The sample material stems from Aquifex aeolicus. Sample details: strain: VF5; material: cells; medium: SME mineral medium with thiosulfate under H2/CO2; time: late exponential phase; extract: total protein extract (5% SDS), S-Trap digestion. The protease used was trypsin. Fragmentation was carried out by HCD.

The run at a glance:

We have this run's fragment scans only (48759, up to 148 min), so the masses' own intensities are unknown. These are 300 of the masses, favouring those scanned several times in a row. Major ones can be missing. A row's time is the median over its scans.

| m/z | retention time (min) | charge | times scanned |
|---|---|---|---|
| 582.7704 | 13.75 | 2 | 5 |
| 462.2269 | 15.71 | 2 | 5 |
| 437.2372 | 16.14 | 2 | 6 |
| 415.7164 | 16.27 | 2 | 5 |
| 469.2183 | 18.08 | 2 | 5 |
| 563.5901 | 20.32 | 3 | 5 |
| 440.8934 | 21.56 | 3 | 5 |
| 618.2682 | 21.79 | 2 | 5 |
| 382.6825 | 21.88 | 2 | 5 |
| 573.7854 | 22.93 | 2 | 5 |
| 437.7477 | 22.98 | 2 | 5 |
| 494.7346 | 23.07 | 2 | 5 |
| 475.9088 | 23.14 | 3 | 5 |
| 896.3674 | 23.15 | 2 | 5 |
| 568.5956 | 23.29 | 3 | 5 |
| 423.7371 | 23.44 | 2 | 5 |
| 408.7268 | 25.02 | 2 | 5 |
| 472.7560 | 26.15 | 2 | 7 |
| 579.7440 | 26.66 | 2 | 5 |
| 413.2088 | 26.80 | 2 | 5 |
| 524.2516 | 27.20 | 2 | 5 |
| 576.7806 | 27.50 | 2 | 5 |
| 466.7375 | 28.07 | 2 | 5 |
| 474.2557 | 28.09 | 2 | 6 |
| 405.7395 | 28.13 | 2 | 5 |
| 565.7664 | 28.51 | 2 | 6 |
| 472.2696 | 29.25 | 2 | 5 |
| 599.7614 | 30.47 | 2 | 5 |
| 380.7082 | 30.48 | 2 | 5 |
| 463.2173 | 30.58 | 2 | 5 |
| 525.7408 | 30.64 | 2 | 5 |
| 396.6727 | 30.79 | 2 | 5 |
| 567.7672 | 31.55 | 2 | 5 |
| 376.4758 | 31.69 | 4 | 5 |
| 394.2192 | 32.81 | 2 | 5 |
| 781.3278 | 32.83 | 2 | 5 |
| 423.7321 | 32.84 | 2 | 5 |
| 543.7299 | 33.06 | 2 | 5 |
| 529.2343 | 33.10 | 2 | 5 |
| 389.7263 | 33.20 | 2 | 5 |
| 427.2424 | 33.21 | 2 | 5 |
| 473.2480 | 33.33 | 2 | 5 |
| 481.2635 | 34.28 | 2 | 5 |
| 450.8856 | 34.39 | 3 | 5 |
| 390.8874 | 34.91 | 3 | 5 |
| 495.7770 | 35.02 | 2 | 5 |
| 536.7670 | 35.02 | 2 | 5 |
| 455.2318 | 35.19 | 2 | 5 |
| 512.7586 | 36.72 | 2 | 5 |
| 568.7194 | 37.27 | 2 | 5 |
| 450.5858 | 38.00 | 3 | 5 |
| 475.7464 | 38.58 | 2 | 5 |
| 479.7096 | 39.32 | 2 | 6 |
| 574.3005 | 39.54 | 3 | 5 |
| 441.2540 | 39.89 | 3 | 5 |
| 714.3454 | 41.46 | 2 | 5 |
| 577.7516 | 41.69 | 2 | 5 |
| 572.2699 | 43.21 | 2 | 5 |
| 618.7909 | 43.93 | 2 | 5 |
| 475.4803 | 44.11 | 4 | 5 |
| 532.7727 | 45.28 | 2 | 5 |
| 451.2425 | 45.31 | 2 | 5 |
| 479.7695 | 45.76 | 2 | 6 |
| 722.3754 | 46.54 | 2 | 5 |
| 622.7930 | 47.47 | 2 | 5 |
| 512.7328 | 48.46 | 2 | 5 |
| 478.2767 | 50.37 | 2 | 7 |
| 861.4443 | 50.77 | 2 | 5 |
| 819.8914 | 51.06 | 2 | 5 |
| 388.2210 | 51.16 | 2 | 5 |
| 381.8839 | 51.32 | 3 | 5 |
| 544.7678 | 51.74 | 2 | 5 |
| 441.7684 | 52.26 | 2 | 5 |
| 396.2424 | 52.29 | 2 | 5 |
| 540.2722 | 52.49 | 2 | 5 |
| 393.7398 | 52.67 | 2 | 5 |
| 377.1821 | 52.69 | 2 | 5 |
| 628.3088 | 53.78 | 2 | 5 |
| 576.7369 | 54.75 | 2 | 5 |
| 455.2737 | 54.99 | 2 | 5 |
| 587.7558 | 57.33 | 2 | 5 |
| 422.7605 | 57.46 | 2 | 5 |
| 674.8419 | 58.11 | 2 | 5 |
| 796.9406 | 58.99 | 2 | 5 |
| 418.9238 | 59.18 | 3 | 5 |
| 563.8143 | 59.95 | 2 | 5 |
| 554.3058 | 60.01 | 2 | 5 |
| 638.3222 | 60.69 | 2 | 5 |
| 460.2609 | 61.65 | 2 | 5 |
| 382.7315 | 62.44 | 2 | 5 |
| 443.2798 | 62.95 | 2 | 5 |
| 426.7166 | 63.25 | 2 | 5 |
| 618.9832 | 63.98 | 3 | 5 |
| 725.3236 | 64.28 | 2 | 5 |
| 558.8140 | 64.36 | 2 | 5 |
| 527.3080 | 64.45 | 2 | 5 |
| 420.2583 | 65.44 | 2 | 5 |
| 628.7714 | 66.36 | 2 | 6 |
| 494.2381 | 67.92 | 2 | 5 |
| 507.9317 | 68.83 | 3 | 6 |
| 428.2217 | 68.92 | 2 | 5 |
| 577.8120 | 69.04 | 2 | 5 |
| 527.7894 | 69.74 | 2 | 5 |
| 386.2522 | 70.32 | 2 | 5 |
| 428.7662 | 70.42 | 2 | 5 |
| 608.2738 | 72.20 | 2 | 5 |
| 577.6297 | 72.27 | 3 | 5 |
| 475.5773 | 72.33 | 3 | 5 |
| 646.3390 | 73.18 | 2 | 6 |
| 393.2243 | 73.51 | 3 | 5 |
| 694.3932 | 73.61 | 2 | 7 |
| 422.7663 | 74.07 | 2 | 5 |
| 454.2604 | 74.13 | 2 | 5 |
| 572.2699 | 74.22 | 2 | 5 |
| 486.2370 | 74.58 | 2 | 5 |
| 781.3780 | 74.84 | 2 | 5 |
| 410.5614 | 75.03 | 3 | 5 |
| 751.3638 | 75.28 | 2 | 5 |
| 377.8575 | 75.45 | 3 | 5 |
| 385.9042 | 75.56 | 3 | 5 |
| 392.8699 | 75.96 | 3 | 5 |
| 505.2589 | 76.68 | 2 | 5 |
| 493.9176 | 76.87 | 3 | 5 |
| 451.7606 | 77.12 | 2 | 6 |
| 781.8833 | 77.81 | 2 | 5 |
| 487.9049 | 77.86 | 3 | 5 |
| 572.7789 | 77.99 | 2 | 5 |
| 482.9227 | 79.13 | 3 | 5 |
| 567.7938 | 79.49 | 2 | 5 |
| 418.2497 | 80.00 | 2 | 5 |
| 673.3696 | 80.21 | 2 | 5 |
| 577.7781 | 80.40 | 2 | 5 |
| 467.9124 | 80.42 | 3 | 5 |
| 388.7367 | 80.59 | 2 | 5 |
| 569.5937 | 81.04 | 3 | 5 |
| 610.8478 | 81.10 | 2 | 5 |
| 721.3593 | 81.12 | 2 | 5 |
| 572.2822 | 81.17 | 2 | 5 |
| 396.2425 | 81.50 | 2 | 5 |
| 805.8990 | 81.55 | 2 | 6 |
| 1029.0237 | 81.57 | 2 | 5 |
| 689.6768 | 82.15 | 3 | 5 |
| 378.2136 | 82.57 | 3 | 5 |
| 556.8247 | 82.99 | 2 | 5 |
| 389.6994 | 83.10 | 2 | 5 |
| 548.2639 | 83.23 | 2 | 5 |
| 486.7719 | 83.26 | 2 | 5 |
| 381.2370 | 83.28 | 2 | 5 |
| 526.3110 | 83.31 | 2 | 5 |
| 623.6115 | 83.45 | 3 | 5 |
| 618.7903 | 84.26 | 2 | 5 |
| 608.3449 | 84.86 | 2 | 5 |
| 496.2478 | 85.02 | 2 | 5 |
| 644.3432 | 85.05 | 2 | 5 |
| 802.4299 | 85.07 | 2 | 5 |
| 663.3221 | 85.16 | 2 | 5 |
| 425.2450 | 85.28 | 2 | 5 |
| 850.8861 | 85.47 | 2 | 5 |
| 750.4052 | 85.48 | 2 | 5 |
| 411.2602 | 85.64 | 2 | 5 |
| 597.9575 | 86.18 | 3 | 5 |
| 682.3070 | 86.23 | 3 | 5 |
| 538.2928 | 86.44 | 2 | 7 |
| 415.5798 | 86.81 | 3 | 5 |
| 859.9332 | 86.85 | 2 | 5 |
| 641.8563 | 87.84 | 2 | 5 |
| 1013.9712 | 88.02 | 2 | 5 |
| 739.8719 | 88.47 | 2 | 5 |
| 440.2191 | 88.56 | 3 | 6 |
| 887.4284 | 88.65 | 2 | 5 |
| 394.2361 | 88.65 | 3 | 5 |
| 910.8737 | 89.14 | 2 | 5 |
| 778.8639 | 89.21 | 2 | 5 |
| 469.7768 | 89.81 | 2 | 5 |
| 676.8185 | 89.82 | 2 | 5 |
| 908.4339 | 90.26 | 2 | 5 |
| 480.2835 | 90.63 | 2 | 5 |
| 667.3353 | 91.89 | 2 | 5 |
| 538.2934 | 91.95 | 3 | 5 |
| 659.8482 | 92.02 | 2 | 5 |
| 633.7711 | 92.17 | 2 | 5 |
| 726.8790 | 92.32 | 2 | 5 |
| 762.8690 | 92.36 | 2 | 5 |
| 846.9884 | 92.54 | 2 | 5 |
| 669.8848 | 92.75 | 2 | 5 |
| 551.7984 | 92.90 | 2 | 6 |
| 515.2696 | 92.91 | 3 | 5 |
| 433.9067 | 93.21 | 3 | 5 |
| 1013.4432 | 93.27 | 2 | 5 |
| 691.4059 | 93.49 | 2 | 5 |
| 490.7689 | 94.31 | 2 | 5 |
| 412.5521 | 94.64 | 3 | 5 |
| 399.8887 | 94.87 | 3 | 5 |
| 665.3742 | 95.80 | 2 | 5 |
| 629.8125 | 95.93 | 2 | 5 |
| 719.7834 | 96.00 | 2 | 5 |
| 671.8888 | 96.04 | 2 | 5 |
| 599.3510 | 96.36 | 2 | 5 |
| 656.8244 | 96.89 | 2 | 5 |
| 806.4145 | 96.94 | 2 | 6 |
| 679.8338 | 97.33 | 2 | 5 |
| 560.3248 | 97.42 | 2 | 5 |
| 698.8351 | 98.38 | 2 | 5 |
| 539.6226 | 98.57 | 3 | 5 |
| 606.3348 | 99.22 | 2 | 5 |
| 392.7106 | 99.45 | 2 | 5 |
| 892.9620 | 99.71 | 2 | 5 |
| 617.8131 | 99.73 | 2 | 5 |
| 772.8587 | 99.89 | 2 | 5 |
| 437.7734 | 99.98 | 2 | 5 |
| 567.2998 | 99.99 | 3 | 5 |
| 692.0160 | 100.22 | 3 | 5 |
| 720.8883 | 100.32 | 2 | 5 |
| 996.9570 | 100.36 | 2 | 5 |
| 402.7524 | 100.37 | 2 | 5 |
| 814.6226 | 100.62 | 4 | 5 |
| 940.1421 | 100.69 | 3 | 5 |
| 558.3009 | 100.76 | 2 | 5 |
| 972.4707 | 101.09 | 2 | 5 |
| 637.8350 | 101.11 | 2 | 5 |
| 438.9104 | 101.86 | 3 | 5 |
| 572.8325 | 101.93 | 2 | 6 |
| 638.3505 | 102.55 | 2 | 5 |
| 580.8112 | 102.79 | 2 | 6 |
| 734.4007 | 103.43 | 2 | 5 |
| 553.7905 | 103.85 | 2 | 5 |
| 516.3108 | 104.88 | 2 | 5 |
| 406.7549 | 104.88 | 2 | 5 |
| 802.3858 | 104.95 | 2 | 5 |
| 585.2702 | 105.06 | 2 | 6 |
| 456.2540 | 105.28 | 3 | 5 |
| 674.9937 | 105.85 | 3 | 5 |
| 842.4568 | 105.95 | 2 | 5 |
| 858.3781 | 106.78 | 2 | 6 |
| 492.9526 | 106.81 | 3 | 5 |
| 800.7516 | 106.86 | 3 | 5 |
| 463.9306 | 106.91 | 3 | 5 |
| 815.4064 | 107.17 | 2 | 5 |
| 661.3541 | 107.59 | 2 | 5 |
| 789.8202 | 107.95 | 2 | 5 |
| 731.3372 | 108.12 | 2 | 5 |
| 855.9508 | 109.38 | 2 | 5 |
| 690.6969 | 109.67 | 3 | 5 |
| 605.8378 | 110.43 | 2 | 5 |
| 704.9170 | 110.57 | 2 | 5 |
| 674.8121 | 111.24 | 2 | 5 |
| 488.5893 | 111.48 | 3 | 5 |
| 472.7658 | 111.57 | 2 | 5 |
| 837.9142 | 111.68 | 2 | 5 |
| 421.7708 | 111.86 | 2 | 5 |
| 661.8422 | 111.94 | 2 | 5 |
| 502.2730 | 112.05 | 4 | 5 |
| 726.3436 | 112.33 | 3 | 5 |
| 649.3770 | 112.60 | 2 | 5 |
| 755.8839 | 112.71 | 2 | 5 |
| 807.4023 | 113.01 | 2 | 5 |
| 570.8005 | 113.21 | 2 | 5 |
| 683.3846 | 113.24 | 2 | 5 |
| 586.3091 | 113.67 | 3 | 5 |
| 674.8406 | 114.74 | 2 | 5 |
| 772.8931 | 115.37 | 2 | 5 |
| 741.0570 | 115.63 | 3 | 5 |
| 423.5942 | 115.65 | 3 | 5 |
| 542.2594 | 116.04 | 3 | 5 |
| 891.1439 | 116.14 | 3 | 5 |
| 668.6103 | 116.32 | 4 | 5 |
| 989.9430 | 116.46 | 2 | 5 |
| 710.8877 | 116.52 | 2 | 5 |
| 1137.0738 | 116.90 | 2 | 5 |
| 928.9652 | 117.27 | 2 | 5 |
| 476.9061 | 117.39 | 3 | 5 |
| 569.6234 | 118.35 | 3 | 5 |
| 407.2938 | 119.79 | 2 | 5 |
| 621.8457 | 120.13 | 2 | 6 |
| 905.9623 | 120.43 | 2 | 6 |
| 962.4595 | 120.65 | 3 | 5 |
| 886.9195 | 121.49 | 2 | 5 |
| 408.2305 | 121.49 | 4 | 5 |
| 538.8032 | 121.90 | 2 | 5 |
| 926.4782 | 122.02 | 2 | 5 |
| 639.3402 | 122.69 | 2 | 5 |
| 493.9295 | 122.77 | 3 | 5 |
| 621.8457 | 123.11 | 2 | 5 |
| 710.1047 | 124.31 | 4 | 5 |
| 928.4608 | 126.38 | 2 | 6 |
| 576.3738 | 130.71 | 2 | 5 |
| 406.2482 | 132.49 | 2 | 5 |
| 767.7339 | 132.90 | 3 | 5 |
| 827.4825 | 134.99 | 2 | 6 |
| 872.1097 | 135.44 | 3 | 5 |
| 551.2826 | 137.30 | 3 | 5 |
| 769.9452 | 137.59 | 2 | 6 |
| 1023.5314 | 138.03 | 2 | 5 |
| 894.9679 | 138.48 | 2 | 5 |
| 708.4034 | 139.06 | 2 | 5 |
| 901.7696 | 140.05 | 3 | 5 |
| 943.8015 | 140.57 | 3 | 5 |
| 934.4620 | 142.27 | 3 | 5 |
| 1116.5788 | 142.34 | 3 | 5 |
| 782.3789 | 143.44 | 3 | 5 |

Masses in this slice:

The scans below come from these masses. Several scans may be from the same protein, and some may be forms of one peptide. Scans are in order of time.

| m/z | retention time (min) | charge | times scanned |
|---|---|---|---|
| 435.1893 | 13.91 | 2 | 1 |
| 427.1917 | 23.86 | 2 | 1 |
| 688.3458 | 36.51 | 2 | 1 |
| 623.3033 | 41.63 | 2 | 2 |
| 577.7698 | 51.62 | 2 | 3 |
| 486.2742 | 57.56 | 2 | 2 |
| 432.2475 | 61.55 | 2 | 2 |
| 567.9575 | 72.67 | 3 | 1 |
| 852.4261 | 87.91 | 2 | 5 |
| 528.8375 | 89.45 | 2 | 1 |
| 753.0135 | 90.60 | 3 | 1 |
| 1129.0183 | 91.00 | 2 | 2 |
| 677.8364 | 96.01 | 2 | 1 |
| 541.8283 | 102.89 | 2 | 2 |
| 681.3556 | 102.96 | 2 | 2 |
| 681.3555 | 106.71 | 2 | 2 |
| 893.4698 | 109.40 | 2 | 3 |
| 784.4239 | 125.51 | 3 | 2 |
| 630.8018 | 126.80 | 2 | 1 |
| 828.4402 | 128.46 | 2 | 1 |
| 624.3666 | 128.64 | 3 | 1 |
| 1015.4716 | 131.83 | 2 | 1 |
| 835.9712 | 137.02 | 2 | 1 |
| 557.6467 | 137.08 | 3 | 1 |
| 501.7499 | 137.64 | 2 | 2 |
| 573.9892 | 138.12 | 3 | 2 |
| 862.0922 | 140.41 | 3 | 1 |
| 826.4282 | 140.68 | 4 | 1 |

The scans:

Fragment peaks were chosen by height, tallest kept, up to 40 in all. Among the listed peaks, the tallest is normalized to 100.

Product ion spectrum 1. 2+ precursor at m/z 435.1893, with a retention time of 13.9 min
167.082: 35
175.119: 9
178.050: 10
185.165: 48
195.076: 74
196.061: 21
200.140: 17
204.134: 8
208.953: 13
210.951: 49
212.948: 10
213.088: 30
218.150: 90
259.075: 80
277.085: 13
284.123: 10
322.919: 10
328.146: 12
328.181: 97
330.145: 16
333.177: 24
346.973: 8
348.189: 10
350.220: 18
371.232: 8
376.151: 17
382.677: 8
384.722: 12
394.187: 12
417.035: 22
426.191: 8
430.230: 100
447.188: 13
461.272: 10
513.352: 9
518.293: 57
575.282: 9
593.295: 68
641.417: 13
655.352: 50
Best candidate: EM[Oxidation]YPDAK, 99%
From: Quinolinate synthase (nadA, O67730)
Ions assigned: 218.150 [y2], 333.177 [y3], 430.230 [y4], 593.295 [y5], 277.085 [b2], 200.140 [y2-H2O], 575.282 [y5-H2O], 213.088 [b2-CH4SO], 259.075 [b2-H2O], 376.151 [b3-CH4SO], 284.123 [internal-PDA], 447.188 [internal-YPDA]
Probable second peptide in the scan: VIHGIGSGK (2+, m/z 434.26): 204.134 [y2], 348.189 [y4], 350.220 [b3], 461.272 [y5], 518.293 [y6], 655.352 [y7]

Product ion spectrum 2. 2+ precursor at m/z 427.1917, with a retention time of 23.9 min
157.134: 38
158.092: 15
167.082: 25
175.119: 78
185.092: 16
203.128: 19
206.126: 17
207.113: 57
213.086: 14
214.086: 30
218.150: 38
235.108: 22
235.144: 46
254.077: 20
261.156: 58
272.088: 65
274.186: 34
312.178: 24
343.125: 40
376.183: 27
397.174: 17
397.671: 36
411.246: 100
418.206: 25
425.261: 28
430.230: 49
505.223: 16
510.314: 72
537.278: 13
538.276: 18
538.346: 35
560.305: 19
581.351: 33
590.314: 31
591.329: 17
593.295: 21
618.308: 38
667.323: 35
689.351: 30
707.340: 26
Relative to scan 1, this peptide measures about 16.00 Da lighter. Recurring here: that scan's y2, y4 and y5.
Best candidate: EMYPDAK, 90%
From: Quinolinate synthase (nadA, O67730)
Ions assigned: 218.150 [y2], 430.230 [y4], 593.295 [y5]

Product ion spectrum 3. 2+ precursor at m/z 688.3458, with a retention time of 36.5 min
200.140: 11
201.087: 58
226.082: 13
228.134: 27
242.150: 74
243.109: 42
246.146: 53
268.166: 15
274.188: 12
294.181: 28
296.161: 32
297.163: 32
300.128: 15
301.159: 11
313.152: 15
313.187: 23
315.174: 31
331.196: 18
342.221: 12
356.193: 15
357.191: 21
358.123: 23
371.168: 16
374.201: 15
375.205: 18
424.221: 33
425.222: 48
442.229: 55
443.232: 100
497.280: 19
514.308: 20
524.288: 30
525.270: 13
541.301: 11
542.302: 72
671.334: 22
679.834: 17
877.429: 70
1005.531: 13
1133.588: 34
Best candidate: NQGAKPEVEEFK, 90%
From: Uncharacterized protein aq_836 (aq_836, O67008)
Ions assigned: 294.181 [y2], 877.429 [y7], 1005.531 [y8], 1133.588 [y10], 243.109 [b2], 300.128 [b3], 371.168 [b4], 226.082 [b2-NH3], 679.834 [parent-NH3++]

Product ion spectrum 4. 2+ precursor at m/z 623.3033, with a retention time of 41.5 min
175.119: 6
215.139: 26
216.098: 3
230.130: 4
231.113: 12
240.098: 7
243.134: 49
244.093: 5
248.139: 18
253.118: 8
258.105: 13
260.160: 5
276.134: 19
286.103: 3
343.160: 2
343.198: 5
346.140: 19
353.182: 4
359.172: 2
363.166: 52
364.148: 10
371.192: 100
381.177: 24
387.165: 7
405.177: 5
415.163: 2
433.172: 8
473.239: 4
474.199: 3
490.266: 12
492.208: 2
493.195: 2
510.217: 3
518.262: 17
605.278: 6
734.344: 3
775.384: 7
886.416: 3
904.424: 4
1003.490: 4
Best candidate: unknown

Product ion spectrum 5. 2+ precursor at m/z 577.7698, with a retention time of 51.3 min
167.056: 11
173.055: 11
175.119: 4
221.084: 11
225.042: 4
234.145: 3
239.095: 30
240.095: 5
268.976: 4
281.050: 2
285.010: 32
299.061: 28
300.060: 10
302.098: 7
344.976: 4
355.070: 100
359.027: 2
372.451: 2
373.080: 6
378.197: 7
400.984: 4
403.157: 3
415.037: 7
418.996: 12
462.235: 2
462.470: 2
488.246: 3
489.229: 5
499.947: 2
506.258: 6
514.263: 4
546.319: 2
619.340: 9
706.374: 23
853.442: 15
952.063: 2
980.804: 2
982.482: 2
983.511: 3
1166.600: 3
Best candidate: GDEFSLQGSSK, 99%
From: Uncharacterized protein aq_1439 (aq_1439, O67428)
Ions assigned: 234.145 [y2], 378.197 [y4], 506.258 [y5], 619.340 [y6], 706.374 [y7], 853.442 [y8], 982.482 [y9], 173.055 [b2], 302.098 [b3], 488.246 [y5-H2O], 489.229 [y5-NH3]

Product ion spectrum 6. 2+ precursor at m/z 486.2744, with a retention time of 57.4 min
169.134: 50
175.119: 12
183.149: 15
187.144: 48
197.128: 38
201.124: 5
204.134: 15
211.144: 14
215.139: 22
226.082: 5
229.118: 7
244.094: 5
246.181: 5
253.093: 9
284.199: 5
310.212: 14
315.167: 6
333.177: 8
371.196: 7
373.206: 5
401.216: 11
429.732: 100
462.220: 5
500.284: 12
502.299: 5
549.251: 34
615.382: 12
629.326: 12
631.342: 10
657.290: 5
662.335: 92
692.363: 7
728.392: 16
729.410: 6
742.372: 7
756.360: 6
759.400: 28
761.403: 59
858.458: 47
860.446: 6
Best candidate: IPVLSEEGK, 99%
From: 3'(2'),5'-bisphosphate nucleotidase CysQ (cysQ, O66669)
Ions assigned: 204.134 [y2], 333.177 [y3], 462.220 [y4], 549.251 [y5], 662.335 [y6], 761.403 [y7], 858.458 [y8], 429.732 [y8++], 211.144 [b2], 310.212 [b3], 315.167 [y3-H2O], 183.149 [a2], 169.134 [internal-PV-CO], 197.128 [internal-PV], 201.124 [internal-LS]

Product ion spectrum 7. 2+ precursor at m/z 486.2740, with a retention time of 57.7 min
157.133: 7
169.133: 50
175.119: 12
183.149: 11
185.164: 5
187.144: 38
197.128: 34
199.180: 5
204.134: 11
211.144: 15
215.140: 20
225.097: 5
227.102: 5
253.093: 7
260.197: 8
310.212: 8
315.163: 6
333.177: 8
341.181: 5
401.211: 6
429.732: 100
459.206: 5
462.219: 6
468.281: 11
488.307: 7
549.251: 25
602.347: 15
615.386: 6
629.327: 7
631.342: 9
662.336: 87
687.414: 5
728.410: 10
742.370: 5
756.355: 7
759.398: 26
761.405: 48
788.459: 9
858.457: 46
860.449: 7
Same precursor as scan 6 and at about the same time. The peaks in common include that scan's y2, y3, y4, y5, y6, y7, y8 and y8++.
Best candidate: IPVLSEEGK, 99%
From: 3'(2'),5'-bisphosphate nucleotidase CysQ (cysQ, O66669)
Ions assigned: 204.134 [y2], 333.177 [y3], 462.219 [y4], 549.251 [y5], 662.336 [y6], 761.405 [y7], 858.457 [y8], 429.732 [y8++], 211.144 [b2], 310.212 [b3], 315.163 [y3-H2O], 183.149 [a2], 169.133 [internal-PV-CO], 197.128 [internal-PV], 459.206 [internal-LSEE]

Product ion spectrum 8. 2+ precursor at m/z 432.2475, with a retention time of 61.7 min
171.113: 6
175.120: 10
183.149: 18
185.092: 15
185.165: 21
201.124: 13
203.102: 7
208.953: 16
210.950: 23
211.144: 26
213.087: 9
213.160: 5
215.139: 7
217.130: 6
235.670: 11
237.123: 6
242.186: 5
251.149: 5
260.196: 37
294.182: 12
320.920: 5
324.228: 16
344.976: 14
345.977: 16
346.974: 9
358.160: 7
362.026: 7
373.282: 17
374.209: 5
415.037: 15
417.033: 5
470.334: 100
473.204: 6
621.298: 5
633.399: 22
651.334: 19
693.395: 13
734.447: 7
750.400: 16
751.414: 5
Best candidate: ETYPLLK, 99%
From: Phosphate acyltransferase (plsX, O67186)
Ions assigned: 260.196 [y2], 373.282 [y3], 470.334 [y4], 235.670 [y4++], 633.399 [y5], 734.447 [y6], 242.186 [y2-H2O], 213.087 [b2-H2O], 473.204 [b4-H2O], 203.102 [a2], 324.228 [internal-PLL], 374.209 [internal-YPL]

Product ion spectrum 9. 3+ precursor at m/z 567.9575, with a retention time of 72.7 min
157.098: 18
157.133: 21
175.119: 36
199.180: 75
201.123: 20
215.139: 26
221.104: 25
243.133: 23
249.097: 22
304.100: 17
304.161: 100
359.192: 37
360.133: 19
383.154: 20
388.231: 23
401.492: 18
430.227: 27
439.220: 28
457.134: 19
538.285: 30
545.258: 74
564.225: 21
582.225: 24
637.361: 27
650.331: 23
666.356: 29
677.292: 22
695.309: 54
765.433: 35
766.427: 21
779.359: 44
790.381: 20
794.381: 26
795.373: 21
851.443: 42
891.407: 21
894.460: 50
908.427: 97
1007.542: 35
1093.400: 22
Best candidate: EHNNSLLEVVHAPDK, 99%
From: Phosphate acyltransferase (plsX, O67186)
Ions assigned: 359.192 [y3], 430.227 [y4], 666.356 [y6], 765.433 [y7], 894.460 [y8], 1007.542 [y9], 582.225 [b5], 695.309 [b6], 439.220 [y8-NH3++], 249.097 [b2-H2O], 564.225 [b5-H2O], 677.292 [b6-H2O], 790.381 [b7-H2O]

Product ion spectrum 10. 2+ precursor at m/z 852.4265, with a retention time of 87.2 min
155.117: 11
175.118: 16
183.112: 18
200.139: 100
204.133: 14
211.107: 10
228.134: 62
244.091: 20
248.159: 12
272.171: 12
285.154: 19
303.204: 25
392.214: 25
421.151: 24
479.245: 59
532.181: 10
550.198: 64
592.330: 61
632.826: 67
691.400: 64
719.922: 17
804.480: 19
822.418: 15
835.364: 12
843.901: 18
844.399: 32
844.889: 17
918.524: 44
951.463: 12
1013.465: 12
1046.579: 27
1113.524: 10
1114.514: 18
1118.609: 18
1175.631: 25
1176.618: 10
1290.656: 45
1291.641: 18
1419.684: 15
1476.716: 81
Best candidate: NLGEDEQNIVLSGSTK, 99%
From: Uncharacterized protein aq_1439 (aq_1439, O67428)
Ions assigned: 248.159 [y2], 392.214 [y4], 479.245 [y5], 592.330 [y6], 691.400 [y7], 804.480 [y8], 918.524 [y9], 1046.579 [y10], 1175.631 [y11], 1290.656 [y12], 1419.684 [y13], 1476.716 [y14], 228.134 [b2], 285.154 [b3], 1013.465 [b9], 211.107 [b2-NH3], 200.139 [a2], 843.901 [parent-NH3++], 844.399 [parent-NH3++ iso1]

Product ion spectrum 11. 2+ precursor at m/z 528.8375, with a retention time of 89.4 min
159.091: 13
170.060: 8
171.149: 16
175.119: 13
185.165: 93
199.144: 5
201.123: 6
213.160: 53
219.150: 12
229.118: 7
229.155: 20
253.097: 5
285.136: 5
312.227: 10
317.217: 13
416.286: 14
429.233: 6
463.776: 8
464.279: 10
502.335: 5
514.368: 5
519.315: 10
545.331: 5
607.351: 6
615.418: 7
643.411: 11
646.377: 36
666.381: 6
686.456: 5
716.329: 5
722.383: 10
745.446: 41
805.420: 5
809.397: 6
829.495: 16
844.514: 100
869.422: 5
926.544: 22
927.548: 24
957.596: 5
Best candidate: VIVVTEVGLK, 99%
From: Quinolinate synthase (nadA, O67730)
Ions assigned: 317.217 [y3], 416.286 [y4], 545.331 [y5], 646.377 [y6], 745.446 [y7], 844.514 [y8], 957.596 [y9], 213.160 [b2], 312.227 [b3], 185.165 [a2], 171.149 [internal-VV-CO], 199.144 [internal-VV], 201.123 [internal-VT], 229.118 [internal-EV], 429.233 [internal-VVTE]

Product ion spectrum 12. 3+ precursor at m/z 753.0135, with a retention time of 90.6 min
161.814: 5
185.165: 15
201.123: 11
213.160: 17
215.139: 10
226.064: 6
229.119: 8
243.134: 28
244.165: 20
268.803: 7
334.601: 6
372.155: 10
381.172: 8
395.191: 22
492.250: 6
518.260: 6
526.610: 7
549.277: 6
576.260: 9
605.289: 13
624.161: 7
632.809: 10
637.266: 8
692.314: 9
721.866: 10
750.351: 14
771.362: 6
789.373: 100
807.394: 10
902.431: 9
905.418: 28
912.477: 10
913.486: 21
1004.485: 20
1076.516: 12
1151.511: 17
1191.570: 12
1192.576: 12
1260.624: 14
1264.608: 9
Best candidate: VEGGMYISTQDSSLPSSGNEAK, 90%
From: Uncharacterized protein aq_1439 (aq_1439, O67428)
Ions assigned: 518.260 [y5], 605.289 [y6], 692.314 [y7], 789.373 [y8], 395.191 [y8++], 1076.516 [y11], 229.119 [b2], 637.266 [b6], 750.351 [b7], 771.362 [y8-H2O], 201.123 [a2]

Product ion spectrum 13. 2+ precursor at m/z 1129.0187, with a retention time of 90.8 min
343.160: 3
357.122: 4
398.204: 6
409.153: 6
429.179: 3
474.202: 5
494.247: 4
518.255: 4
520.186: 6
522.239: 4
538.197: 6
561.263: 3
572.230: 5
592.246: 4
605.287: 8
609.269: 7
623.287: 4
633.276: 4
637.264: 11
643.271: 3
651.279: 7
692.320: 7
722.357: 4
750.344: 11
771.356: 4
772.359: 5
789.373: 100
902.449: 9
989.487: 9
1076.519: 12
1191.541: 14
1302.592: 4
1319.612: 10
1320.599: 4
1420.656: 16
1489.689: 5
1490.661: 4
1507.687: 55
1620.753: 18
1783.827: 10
The same neutral mass as scan 12, at another charge and at about the same time. Recurring here: scan 12's b6, b7, y5, y6, y7, y8 and y11.
Best candidate: VEGGMYISTQDSSLPSSGNEAK, 99%
From: Uncharacterized protein aq_1439 (aq_1439, O67428)
Ions assigned: 518.255 [y5], 605.287 [y6], 692.320 [y7], 789.373 [y8], 902.449 [y9], 989.487 [y10], 1076.519 [y11], 1191.541 [y12], 1319.612 [y13], 1420.656 [y14], 1507.687 [y15], 1620.753 [y16], 1783.827 [y17], 343.160 [b4], 474.202 [b5], 637.264 [b6], 750.344 [b7], 771.356 [y8-H2O], 1302.592 [y13-NH3], 1489.689 [y15-H2O], 1490.661 [y15-NH3], 609.269 [a6], 722.357 [a7], 409.153 [internal-GGMY], 572.230 [internal-PSSGNE]

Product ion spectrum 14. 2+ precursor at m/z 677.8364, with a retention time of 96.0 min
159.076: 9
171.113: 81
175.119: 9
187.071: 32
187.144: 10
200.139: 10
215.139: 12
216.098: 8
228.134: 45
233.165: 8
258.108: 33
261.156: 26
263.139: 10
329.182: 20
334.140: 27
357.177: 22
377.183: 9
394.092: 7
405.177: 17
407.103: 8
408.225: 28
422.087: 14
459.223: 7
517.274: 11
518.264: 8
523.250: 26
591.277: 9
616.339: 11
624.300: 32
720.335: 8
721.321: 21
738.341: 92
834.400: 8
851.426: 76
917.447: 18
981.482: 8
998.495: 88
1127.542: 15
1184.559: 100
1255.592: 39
Best candidate: VAGEFLNTDFNK, 99%
From: Phosphate acyltransferase (plsX, O67186)
Ions assigned: 261.156 [y2], 408.225 [y3], 523.250 [y4], 624.300 [y5], 738.341 [y6], 851.426 [y7], 998.495 [y8], 1127.542 [y9], 1184.559 [y10], 1255.592 [y11], 171.113 [b2], 228.134 [b3], 357.177 [b4], 720.335 [y6-H2O], 721.321 [y6-NH3], 834.400 [y7-NH3], 200.139 [a3], 329.182 [a4], 159.076 [internal-GE-CO], 187.071 [internal-GE], 216.098 [internal-NT], 258.108 [internal-AGE], 334.140 [internal-GEF], 405.177 [internal-AGEF]

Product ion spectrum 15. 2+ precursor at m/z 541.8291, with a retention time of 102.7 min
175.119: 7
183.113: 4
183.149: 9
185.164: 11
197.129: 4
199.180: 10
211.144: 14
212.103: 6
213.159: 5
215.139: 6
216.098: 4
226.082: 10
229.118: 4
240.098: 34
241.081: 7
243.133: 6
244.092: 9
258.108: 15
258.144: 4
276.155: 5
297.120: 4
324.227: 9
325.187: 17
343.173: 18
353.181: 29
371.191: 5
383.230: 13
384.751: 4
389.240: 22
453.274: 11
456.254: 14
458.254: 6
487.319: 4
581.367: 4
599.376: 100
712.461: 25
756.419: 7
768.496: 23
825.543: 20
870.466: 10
Best candidate: EQIIPILEK, 99%
From: Phosphate acyltransferase (plsX, O67186)
Ions assigned: 276.155 [y2], 389.240 [y3], 599.376 [y5], 712.461 [y6], 825.543 [y7], 258.108 [b2], 371.191 [b3], 258.144 [y2-H2O], 581.367 [y5-H2O], 240.098 [b2-H2O], 241.081 [b2-NH3], 353.181 [b3-H2O], 183.149 [internal-IP-CO], 211.144 [internal-IP], 215.139 [internal-LE-CO], 243.133 [internal-LE], 324.227 [internal-IIP]

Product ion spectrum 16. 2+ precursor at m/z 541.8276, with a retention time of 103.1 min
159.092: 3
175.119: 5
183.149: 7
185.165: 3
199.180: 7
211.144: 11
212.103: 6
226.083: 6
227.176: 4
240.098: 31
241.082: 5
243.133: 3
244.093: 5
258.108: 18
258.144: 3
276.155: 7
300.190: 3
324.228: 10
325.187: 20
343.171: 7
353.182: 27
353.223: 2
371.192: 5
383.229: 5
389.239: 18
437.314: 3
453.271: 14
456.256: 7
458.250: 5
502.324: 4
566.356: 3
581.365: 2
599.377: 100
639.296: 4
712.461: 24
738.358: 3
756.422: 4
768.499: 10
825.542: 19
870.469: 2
Same precursor as scan 15 and at about the same time. Shared peaks include scan 15's b2, b3, y2, y3, y5, y6 and y7.
Best candidate: EQIIPILEK, 99%
From: Phosphate acyltransferase (plsX, O67186)
Ions assigned: 276.155 [y2], 389.239 [y3], 502.324 [y4], 599.377 [y5], 300.190 [y5++], 712.461 [y6], 825.542 [y7], 258.108 [b2], 371.192 [b3], 258.144 [y2-H2O], 581.365 [y5-H2O], 240.098 [b2-H2O], 241.082 [b2-NH3], 353.182 [b3-H2O], 183.149 [internal-IP-CO], 199.180 [internal-II-CO], 211.144 [internal-IP], 227.176 [internal-II], 243.133 [internal-LE], 324.228 [internal-IIP], 437.314 [internal-IIPI], 453.271 [internal-PILE]

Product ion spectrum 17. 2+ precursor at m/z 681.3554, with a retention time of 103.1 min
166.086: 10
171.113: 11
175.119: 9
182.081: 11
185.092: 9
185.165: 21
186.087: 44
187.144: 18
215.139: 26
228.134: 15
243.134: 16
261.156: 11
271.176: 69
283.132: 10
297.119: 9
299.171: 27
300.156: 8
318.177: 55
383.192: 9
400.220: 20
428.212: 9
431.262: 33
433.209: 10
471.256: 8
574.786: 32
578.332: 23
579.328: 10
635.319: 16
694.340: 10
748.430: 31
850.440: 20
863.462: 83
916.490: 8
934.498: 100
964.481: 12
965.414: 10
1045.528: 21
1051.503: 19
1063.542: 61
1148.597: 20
Best candidate: AGGLEAN[Deamidated]GLFIGNK, 99%
From: Uncharacterized protein aq_1439 (aq_1439, O67428)
Ions assigned: 261.156 [y2], 318.177 [y3], 431.262 [y4], 578.332 [y5], 748.430 [y7], 863.462 [y8], 934.498 [y9], 1063.542 [y10], 186.087 [b3], 299.171 [b4], 428.212 [b5], 1045.528 [y10-H2O], 271.176 [a4], 400.220 [a5], 171.113 [internal-GL], 215.139 [internal-LE-CO], 228.134 [internal-GGL], 243.134 [internal-LE], 300.156 [internal-GLE], 433.209 [internal-N[Deamidated]GLF]

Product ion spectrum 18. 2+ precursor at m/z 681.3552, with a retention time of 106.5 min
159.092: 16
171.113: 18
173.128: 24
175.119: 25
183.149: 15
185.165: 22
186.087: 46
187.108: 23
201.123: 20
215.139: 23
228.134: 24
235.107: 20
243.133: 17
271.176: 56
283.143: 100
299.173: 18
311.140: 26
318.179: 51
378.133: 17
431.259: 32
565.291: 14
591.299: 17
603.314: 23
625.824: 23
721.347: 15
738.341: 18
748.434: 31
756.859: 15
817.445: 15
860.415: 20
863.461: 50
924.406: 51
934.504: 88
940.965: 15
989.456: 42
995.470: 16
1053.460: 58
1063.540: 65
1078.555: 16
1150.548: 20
Same precursor as scan 17, but 3 min later. Shared peaks include scan 17's b3, b4, y3, y4, y7, y8, y9 and y10.
Best candidate: AGGLEAN[Deamidated]GLFIGNK, 99%
From: Uncharacterized protein aq_1439 (aq_1439, O67428)
Ions assigned: 318.179 [y3], 431.259 [y4], 748.434 [y7], 863.461 [y8], 934.504 [y9], 1063.540 [y10], 186.087 [b3], 299.173 [b4], 271.176 [a4], 228.134 [internal-GGL]

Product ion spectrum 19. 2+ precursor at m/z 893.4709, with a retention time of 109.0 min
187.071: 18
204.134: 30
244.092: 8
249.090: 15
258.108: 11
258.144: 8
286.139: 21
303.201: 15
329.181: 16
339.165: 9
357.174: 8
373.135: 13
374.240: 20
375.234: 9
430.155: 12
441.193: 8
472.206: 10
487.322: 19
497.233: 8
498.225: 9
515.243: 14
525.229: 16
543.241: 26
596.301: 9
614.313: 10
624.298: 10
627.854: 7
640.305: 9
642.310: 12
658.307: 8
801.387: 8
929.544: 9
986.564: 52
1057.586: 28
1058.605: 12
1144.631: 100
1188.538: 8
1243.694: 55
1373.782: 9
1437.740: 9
Best candidate: GEADGLVSAGNTGAVLAVGK, 99%
From: Phosphate acyltransferase (plsX, O67186)
Ions assigned: 204.134 [y2], 303.201 [y3], 374.240 [y4], 487.322 [y5], 929.544 [y10], 986.564 [y11], 1144.631 [y13], 1243.694 [y14], 187.071 [b2], 258.108 [b3], 373.135 [b4], 430.155 [b5], 543.241 [b6], 642.310 [b7], 525.229 [b6-H2O], 624.298 [b7-H2O], 515.243 [a6], 614.313 [a7], 244.092 [internal-ADG], 258.144 [internal-VSA], 286.139 [internal-DGL], 329.181 [internal-TGAV], 357.174 [internal-ADGL]

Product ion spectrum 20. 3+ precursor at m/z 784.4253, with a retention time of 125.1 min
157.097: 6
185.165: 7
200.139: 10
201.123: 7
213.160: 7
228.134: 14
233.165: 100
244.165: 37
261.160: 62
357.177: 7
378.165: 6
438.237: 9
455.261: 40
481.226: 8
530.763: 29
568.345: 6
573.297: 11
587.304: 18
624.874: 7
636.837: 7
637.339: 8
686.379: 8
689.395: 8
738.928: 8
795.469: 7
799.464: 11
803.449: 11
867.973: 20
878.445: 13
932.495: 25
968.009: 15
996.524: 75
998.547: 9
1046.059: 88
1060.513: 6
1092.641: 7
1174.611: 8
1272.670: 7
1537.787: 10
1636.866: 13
Best candidate: FIVGAEEEVERPSIGVALPNPK, 99%
From: Phosphate acyltransferase (plsX, O67186)
Ions assigned: 244.165 [y2], 455.261 [y4], 228.134 [y4++], 568.345 [y5], 795.469 [y8], 1092.641 [y11], 624.874 [y12++], 689.395 [y13++], 738.928 [y14++], 803.449 [y15++], 867.973 [y16++], 932.495 [y17++], 968.009 [y18++], 996.524 [y19++], 1046.059 [y20++], 261.160 [b2], 438.237 [y4-NH3], 233.165 [a2], 157.097 [internal-VG], 185.165 [internal-IV-CO], 201.123 [internal-SI], 213.160 [internal-IV], 357.177 [internal-VGAE]

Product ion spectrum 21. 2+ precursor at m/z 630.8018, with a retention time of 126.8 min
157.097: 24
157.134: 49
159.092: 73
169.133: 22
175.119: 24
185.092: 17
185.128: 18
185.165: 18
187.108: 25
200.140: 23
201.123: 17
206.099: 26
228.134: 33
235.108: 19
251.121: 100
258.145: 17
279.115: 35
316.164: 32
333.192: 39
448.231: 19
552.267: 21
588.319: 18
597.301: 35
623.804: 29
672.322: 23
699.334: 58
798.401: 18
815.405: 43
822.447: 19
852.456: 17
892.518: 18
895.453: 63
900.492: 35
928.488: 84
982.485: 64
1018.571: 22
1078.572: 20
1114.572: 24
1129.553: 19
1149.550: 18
Best candidate: MFSPVFFEEK, 99%
From: Uncharacterized protein aq_836 (aq_836, O67008)
Ions assigned: 552.267 [y4], 699.334 [y5], 798.401 [y6], 895.453 [y7], 448.231 [y7++], 982.485 [y8], 1129.553 [y9], 279.115 [b2], 258.145 [y2-H2O], 251.121 [a2]

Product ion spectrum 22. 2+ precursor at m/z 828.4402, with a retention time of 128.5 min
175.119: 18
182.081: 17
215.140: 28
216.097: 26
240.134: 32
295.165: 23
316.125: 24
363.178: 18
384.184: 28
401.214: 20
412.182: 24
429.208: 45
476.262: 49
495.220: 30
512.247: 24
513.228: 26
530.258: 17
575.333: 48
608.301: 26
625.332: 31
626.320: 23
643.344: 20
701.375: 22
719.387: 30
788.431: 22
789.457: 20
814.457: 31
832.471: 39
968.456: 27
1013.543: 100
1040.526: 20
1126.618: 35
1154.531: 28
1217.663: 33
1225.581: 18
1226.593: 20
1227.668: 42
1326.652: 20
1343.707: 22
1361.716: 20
Best candidate: GSGNLTLPQHLVGSIY, 99%
From: Uncharacterized protein aq_1439 (aq_1439, O67428)
Ions assigned: 182.081 [y1], 295.165 [y2], 788.431 [y7], 1013.543 [y9], 1126.618 [y10], 1227.668 [y11], 316.125 [b4], 429.208 [b5], 530.258 [b6], 643.344 [b7], 1217.663 [b12], 1361.716 [b14], 719.387 [y13-NH3++], 412.182 [b5-NH3], 512.247 [b6-H2O], 513.228 [b6-NH3], 625.332 [b7-H2O], 626.320 [b7-NH3], 1343.707 [b14-H2O], 401.214 [a5], 215.140 [internal-LT], 363.178 [internal-PQH], 476.262 [internal-LPQH], 575.333 [internal-PQHLV]

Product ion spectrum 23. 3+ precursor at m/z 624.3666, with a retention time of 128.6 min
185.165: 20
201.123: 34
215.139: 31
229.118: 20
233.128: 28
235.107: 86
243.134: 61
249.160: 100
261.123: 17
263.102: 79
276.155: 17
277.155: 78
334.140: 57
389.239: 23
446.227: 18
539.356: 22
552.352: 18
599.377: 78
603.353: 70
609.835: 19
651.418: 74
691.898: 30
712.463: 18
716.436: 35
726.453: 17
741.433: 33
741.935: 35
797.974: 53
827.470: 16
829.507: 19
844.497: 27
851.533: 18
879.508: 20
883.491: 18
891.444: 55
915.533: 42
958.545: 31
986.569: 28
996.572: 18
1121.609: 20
Compared with scan 15, the neutral mass is about 788.43 Da heavier. Shared peaks include that scan's y2, y3, y5 and y6.
Best candidate: IYLVGDKEQIIPILEK, 99%
From: Phosphate acyltransferase (plsX, O67186)
Ions assigned: 276.155 [y2], 389.239 [y3], 599.377 [y5], 712.463 [y6], 691.898 [y12++], 741.433 [y13++], 797.974 [y14++], 879.508 [y15++], 277.155 [b2], 741.935 [b13++], 249.160 [a2]
Probable second peptide in the scan: DFAAQLPM[Oxidation]VLK (2+, m/z 624.84): 263.102 [b2], 334.140 [b3], 603.353 [y5], 716.436 [y6], 844.497 [y7], 915.533 [y8], 986.569 [y9]

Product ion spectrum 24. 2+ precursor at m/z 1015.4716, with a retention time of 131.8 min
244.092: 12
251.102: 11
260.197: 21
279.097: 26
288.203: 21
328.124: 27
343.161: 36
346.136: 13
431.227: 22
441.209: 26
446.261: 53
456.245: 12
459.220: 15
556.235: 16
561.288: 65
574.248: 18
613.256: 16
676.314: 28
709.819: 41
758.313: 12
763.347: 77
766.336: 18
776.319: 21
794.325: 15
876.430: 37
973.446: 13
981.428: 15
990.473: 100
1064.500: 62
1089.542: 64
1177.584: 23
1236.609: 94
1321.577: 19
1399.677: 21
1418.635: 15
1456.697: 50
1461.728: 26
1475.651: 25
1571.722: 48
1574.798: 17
Best candidate: SGSGGLDGYFVNLSDN[Deamidated]GELK, 99%
From: Uncharacterized protein aq_1439 (aq_1439, O67428)
Ions assigned: 260.197 [y2], 446.261 [y4], 561.288 [y5], 676.314 [y6], 763.347 [y7], 876.430 [y8], 990.473 [y9], 1089.542 [y10], 1236.609 [y11], 1399.677 [y12], 1456.697 [y13], 1571.722 [y14], 346.136 [b5], 459.220 [b6], 574.248 [b7], 794.325 [b9], 973.446 [y9-NH3], 328.124 [b5-H2O], 441.209 [b6-H2O], 556.235 [b7-H2O], 613.256 [b8-H2O], 776.319 [b9-H2O], 431.227 [a6], 766.336 [a9], 343.161 [internal-GGLD]

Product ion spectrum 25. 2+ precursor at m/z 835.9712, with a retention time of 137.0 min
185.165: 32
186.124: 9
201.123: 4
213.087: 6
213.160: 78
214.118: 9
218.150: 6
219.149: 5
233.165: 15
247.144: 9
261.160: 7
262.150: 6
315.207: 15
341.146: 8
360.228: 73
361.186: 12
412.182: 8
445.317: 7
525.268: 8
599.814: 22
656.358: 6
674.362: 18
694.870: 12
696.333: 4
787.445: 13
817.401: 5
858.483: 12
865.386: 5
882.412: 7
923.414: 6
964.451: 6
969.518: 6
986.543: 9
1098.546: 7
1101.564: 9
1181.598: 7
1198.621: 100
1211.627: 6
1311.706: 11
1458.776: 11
Best candidate: IVFLPDQALGNWVAK, 90%
From: Quinolinate synthase (nadA, O67730)
Ions assigned: 218.150 [y2], 674.362 [y6], 787.445 [y7], 858.483 [y8], 986.543 [y9], 1101.564 [y10], 1198.621 [y11], 599.814 [y11++], 1311.706 [y12], 656.358 [y12++], 1458.776 [y13], 213.160 [b2], 360.228 [b3], 201.123 [y2-NH3], 969.518 [y9-NH3], 1181.598 [y11-NH3], 185.165 [a2], 213.087 [internal-PD], 219.149 [internal-VF-CO], 233.165 [internal-FL-CO], 247.144 [internal-VF], 261.160 [internal-FL], 341.146 [internal-PDQ], 412.182 [internal-PDQA], 525.268 [internal-PDQAL]

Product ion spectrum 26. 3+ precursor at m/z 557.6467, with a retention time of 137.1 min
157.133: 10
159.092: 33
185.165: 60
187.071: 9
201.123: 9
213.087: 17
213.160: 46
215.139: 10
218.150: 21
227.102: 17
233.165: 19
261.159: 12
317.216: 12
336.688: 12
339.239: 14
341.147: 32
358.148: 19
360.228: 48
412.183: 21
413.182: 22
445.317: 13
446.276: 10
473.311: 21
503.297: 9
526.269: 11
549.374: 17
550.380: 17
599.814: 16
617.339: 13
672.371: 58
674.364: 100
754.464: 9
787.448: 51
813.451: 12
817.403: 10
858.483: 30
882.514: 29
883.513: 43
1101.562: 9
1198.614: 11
Same neutral mass as scan 25, in a different charge state and at about the same time. Recurring here: that scan's b3, y2, y6, y7, y8, y10, y11 and y11++.
Best candidate: IVFLPDQALGNWVAK, 99%
From: Quinolinate synthase (nadA, O67730)
Ions assigned: 218.150 [y2], 317.216 [y3], 503.297 [y4], 617.339 [y5], 674.364 [y6], 787.448 [y7], 858.483 [y8], 1101.562 [y10], 1198.614 [y11], 599.814 [y11++], 213.160 [b2], 360.228 [b3], 473.311 [b4], 813.451 [b7], 201.123 [y2-NH3], 185.165 [a2], 445.317 [a4], 213.087 [internal-PD], 233.165 [internal-FL-CO], 261.159 [internal-FL], 341.147 [internal-PDQ], 358.148 [internal-GNW], 412.183 [internal-PDQA], 159.092 [W immonium]
Probable second peptide in the scan: KPIPLFGEIPEWLK (3+, m/z 556.32): 339.239 [b3], 446.276 [y3], 549.374 [b5], 672.371 [y5], 882.514 [b8]

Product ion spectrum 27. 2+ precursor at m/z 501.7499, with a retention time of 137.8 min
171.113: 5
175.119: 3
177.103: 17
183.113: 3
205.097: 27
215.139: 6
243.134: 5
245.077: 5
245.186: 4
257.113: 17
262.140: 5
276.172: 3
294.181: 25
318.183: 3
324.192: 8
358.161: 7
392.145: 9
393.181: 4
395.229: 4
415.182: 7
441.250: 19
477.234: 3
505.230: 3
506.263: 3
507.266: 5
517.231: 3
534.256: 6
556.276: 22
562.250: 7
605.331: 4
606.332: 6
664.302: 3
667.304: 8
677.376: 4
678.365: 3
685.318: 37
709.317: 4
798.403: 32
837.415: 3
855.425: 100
Best candidate: FGLEDFFK, 99%
From: Uncharacterized protein aq_1439 (aq_1439, O67428)
Ions assigned: 294.181 [y2], 441.250 [y3], 556.276 [y4], 685.318 [y5], 798.403 [y6], 855.425 [y7], 205.097 [b2], 318.183 [b3], 562.250 [b5], 709.317 [b6], 276.172 [y2-H2O], 667.304 [y5-H2O], 837.415 [y7-H2O], 177.103 [a2], 534.256 [a5], 171.113 [internal-GL], 215.139 [internal-LE-CO], 243.134 [internal-LE], 245.077 [internal-ED], 358.161 [internal-LED], 392.145 [internal-EDF], 415.182 [internal-GLED], 505.230 [internal-LEDF]

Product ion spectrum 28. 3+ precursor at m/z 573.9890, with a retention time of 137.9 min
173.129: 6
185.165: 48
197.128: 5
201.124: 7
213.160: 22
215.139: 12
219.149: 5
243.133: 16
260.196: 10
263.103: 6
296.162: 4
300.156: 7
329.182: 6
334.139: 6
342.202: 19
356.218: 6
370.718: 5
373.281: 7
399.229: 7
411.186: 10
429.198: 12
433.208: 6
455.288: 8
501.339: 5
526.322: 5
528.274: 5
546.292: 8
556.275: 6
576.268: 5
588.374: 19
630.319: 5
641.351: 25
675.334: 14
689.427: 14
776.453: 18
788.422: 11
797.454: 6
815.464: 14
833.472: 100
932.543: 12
Best candidate: VIELADFVGSTSQILK, 99%
From: Quinolinate synthase (nadA, O67730)
Ions assigned: 260.196 [y2], 373.281 [y3], 501.339 [y4], 588.374 [y5], 689.427 [y6], 776.453 [y7], 833.472 [y8], 932.543 [y9], 213.160 [b2], 342.202 [b3], 455.288 [b4], 526.322 [b5], 641.351 [b6], 788.422 [b7], 815.464 [y8-H2O], 185.165 [a2], 215.139 [internal-IE-CO], 243.133 [internal-IE], 263.103 [internal-DF], 300.156 [internal-LAD], 329.182 [internal-SQI], 334.139 [internal-ADF], 356.218 [internal-IEL], 429.198 [internal-ELAD], 433.208 [internal-ADFV]

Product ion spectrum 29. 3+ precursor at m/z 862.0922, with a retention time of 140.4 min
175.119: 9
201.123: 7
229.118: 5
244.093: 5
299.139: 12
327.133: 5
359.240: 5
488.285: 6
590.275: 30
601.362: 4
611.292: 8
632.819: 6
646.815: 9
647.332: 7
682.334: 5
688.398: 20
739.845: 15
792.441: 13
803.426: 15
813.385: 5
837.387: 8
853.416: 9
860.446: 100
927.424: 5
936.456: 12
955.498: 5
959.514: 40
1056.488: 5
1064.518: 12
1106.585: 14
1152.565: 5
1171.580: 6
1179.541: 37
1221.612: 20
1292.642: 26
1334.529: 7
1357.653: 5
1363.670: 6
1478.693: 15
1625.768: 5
Best candidate: YYQRPEVQDIADFVGDSLELAR, 99%
From: Quinolinate synthase (nadA, O67730)
Ions assigned: 175.119 [y1], 359.240 [y3], 488.285 [y4], 601.362 [y5], 688.398 [y6], 803.426 [y7], 860.446 [y8], 959.514 [y9], 1106.585 [y10], 1221.612 [y11], 327.133 [b2], 611.292 [b4], 837.387 [b6], 936.456 [b7], 1064.518 [b8], 1179.541 [b9], 590.275 [b9++], 646.815 [b10++], 1363.670 [b11], 682.334 [b11++], 1478.693 [b12], 739.845 [b12++], 1625.768 [b13], 813.385 [b13++], 299.139 [a2], 1292.642 [parent++], 201.123 [internal-SL], 229.118 [internal-EV], 244.093 [internal-QD]

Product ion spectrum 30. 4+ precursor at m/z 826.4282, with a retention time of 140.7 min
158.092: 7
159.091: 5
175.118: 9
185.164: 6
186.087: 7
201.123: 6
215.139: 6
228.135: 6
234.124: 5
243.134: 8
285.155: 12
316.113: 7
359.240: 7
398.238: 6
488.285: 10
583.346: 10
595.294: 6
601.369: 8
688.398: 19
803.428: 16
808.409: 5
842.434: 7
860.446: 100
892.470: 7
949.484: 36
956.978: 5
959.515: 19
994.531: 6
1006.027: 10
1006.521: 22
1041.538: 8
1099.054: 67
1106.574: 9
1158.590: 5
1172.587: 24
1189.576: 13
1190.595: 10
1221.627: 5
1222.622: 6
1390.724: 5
Compared with scan 29, the neutral mass is about 718.43 Da heavier. The peaks in common include scan 29's y4, y5, y6, y7, y8, y9, y10 and y11. Moved by the same mass, divided by the ion's charge: that scan's b9++ to 949.484 (b16++ here), b10++ to 1006.027 (b17++ here), b11++ to 1041.538 (b18++ here), b12++ to 1099.054 (b19++ here), b13++ to 1172.587 (b20++ here).
Best candidate: NAVILAHYYQRPEVQDIADFVGDSLELAR, 99%
From: Quinolinate synthase (nadA, O67730)
Ions assigned: 175.118 [y1], 359.240 [y3], 488.285 [y4], 601.369 [y5], 688.398 [y6], 803.428 [y7], 860.446 [y8], 959.515 [y9], 1106.574 [y10], 1221.627 [y11], 186.087 [b2], 285.155 [b3], 398.238 [b4], 949.484 [b16++], 1006.027 [b17++], 1041.538 [b18++], 1099.054 [b19++], 1172.587 [b20++], 583.346 [y5-H2O], 842.434 [y8-H2O], 158.092 [a2], 201.123 [internal-SL], 215.139 [internal-LE-CO], 228.135 [internal-VQ], 243.134 [internal-LE], 1006.521 [b17++ iso1], 1222.622 [y11 iso1]

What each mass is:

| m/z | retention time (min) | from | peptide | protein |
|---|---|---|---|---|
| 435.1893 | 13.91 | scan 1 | EM[Oxidation]YPDAK | nadA |
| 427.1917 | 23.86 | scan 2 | EMYPDAK | nadA |
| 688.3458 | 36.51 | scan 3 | NQGAKPEVEEFK | aq_836 |
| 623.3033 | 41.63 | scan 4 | unknown | - |
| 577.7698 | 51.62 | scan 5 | GDEFSLQGSSK | aq_1439 |
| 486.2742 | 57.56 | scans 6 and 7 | IPVLSEEGK | cysQ |
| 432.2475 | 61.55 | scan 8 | ETYPLLK | plsX |
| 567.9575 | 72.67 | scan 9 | EHNNSLLEVVHAPDK | plsX |
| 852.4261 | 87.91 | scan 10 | NLGEDEQNIVLSGSTK | aq_1439 |
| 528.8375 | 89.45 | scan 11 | VIVVTEVGLK | nadA |
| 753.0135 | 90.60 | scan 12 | VEGGMYISTQDSSLPSSGNEAK | aq_1439 |
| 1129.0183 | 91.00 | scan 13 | VEGGMYISTQDSSLPSSGNEAK | aq_1439 |
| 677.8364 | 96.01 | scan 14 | VAGEFLNTDFNK | plsX |
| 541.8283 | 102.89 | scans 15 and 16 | EQIIPILEK | plsX |
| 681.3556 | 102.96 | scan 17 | AGGLEAN[Deamidated]GLFIGNK | aq_1439 |
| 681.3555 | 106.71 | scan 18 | AGGLEAN[Deamidated]GLFIGNK | aq_1439 |
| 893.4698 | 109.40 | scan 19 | GEADGLVSAGNTGAVLAVGK | plsX |
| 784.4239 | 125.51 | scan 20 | FIVGAEEEVERPSIGVALPNPK | plsX |
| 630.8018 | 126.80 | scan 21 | MFSPVFFEEK | aq_836 |
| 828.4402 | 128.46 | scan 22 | GSGNLTLPQHLVGSIY | aq_1439 |
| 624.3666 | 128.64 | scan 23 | IYLVGDKEQIIPILEK | plsX |
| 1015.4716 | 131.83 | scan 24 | SGSGGLDGYFVNLSDN[Deamidated]GELK | aq_1439 |
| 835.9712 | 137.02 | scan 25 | IVFLPDQALGNWVAK | nadA |
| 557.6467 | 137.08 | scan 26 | IVFLPDQALGNWVAK | nadA |
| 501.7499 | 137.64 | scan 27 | FGLEDFFK | aq_1439 |
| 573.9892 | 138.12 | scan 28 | VIELADFVGSTSQILK | nadA |
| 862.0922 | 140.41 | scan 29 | YYQRPEVQDIADFVGDSLELAR | nadA |
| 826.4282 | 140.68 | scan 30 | NAVILAHYYQRPEVQDIADFVGDSLELAR | nadA |

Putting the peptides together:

- Scans 1, 2, 11, 25, 26, 28, 29 and 30: 6 peptides of Quinolinate synthase (nadA, O67730). These scans cover residues 32-60, 158-172, 202-208, 219-234 and 244-253 of its 322 residues.
- Scans 3 and 21: 2 peptides of Uncharacterized protein aq_836 (aq_836, O67008). These scans cover residues 122-133 and 193-202 of its 232 residues.
- Scans 5, 10, 12, 13, 17, 18, 22, 24 and 27: 7 peptides of Uncharacterized protein aq_1439 (aq_1439, O67428). These scans cover residues 126-136, 319-356, 456-475, 480-493, 586-593 and 602-617 of its 617 residues.
- Scans 8, 9, 14, 15, 16, 19, 20 and 23: 7 peptides of Phosphate acyltransferase (plsX, O67186). These scans cover residues 33-48, 51-65, 93-134, 193-199 and 310-321 of its 337 residues.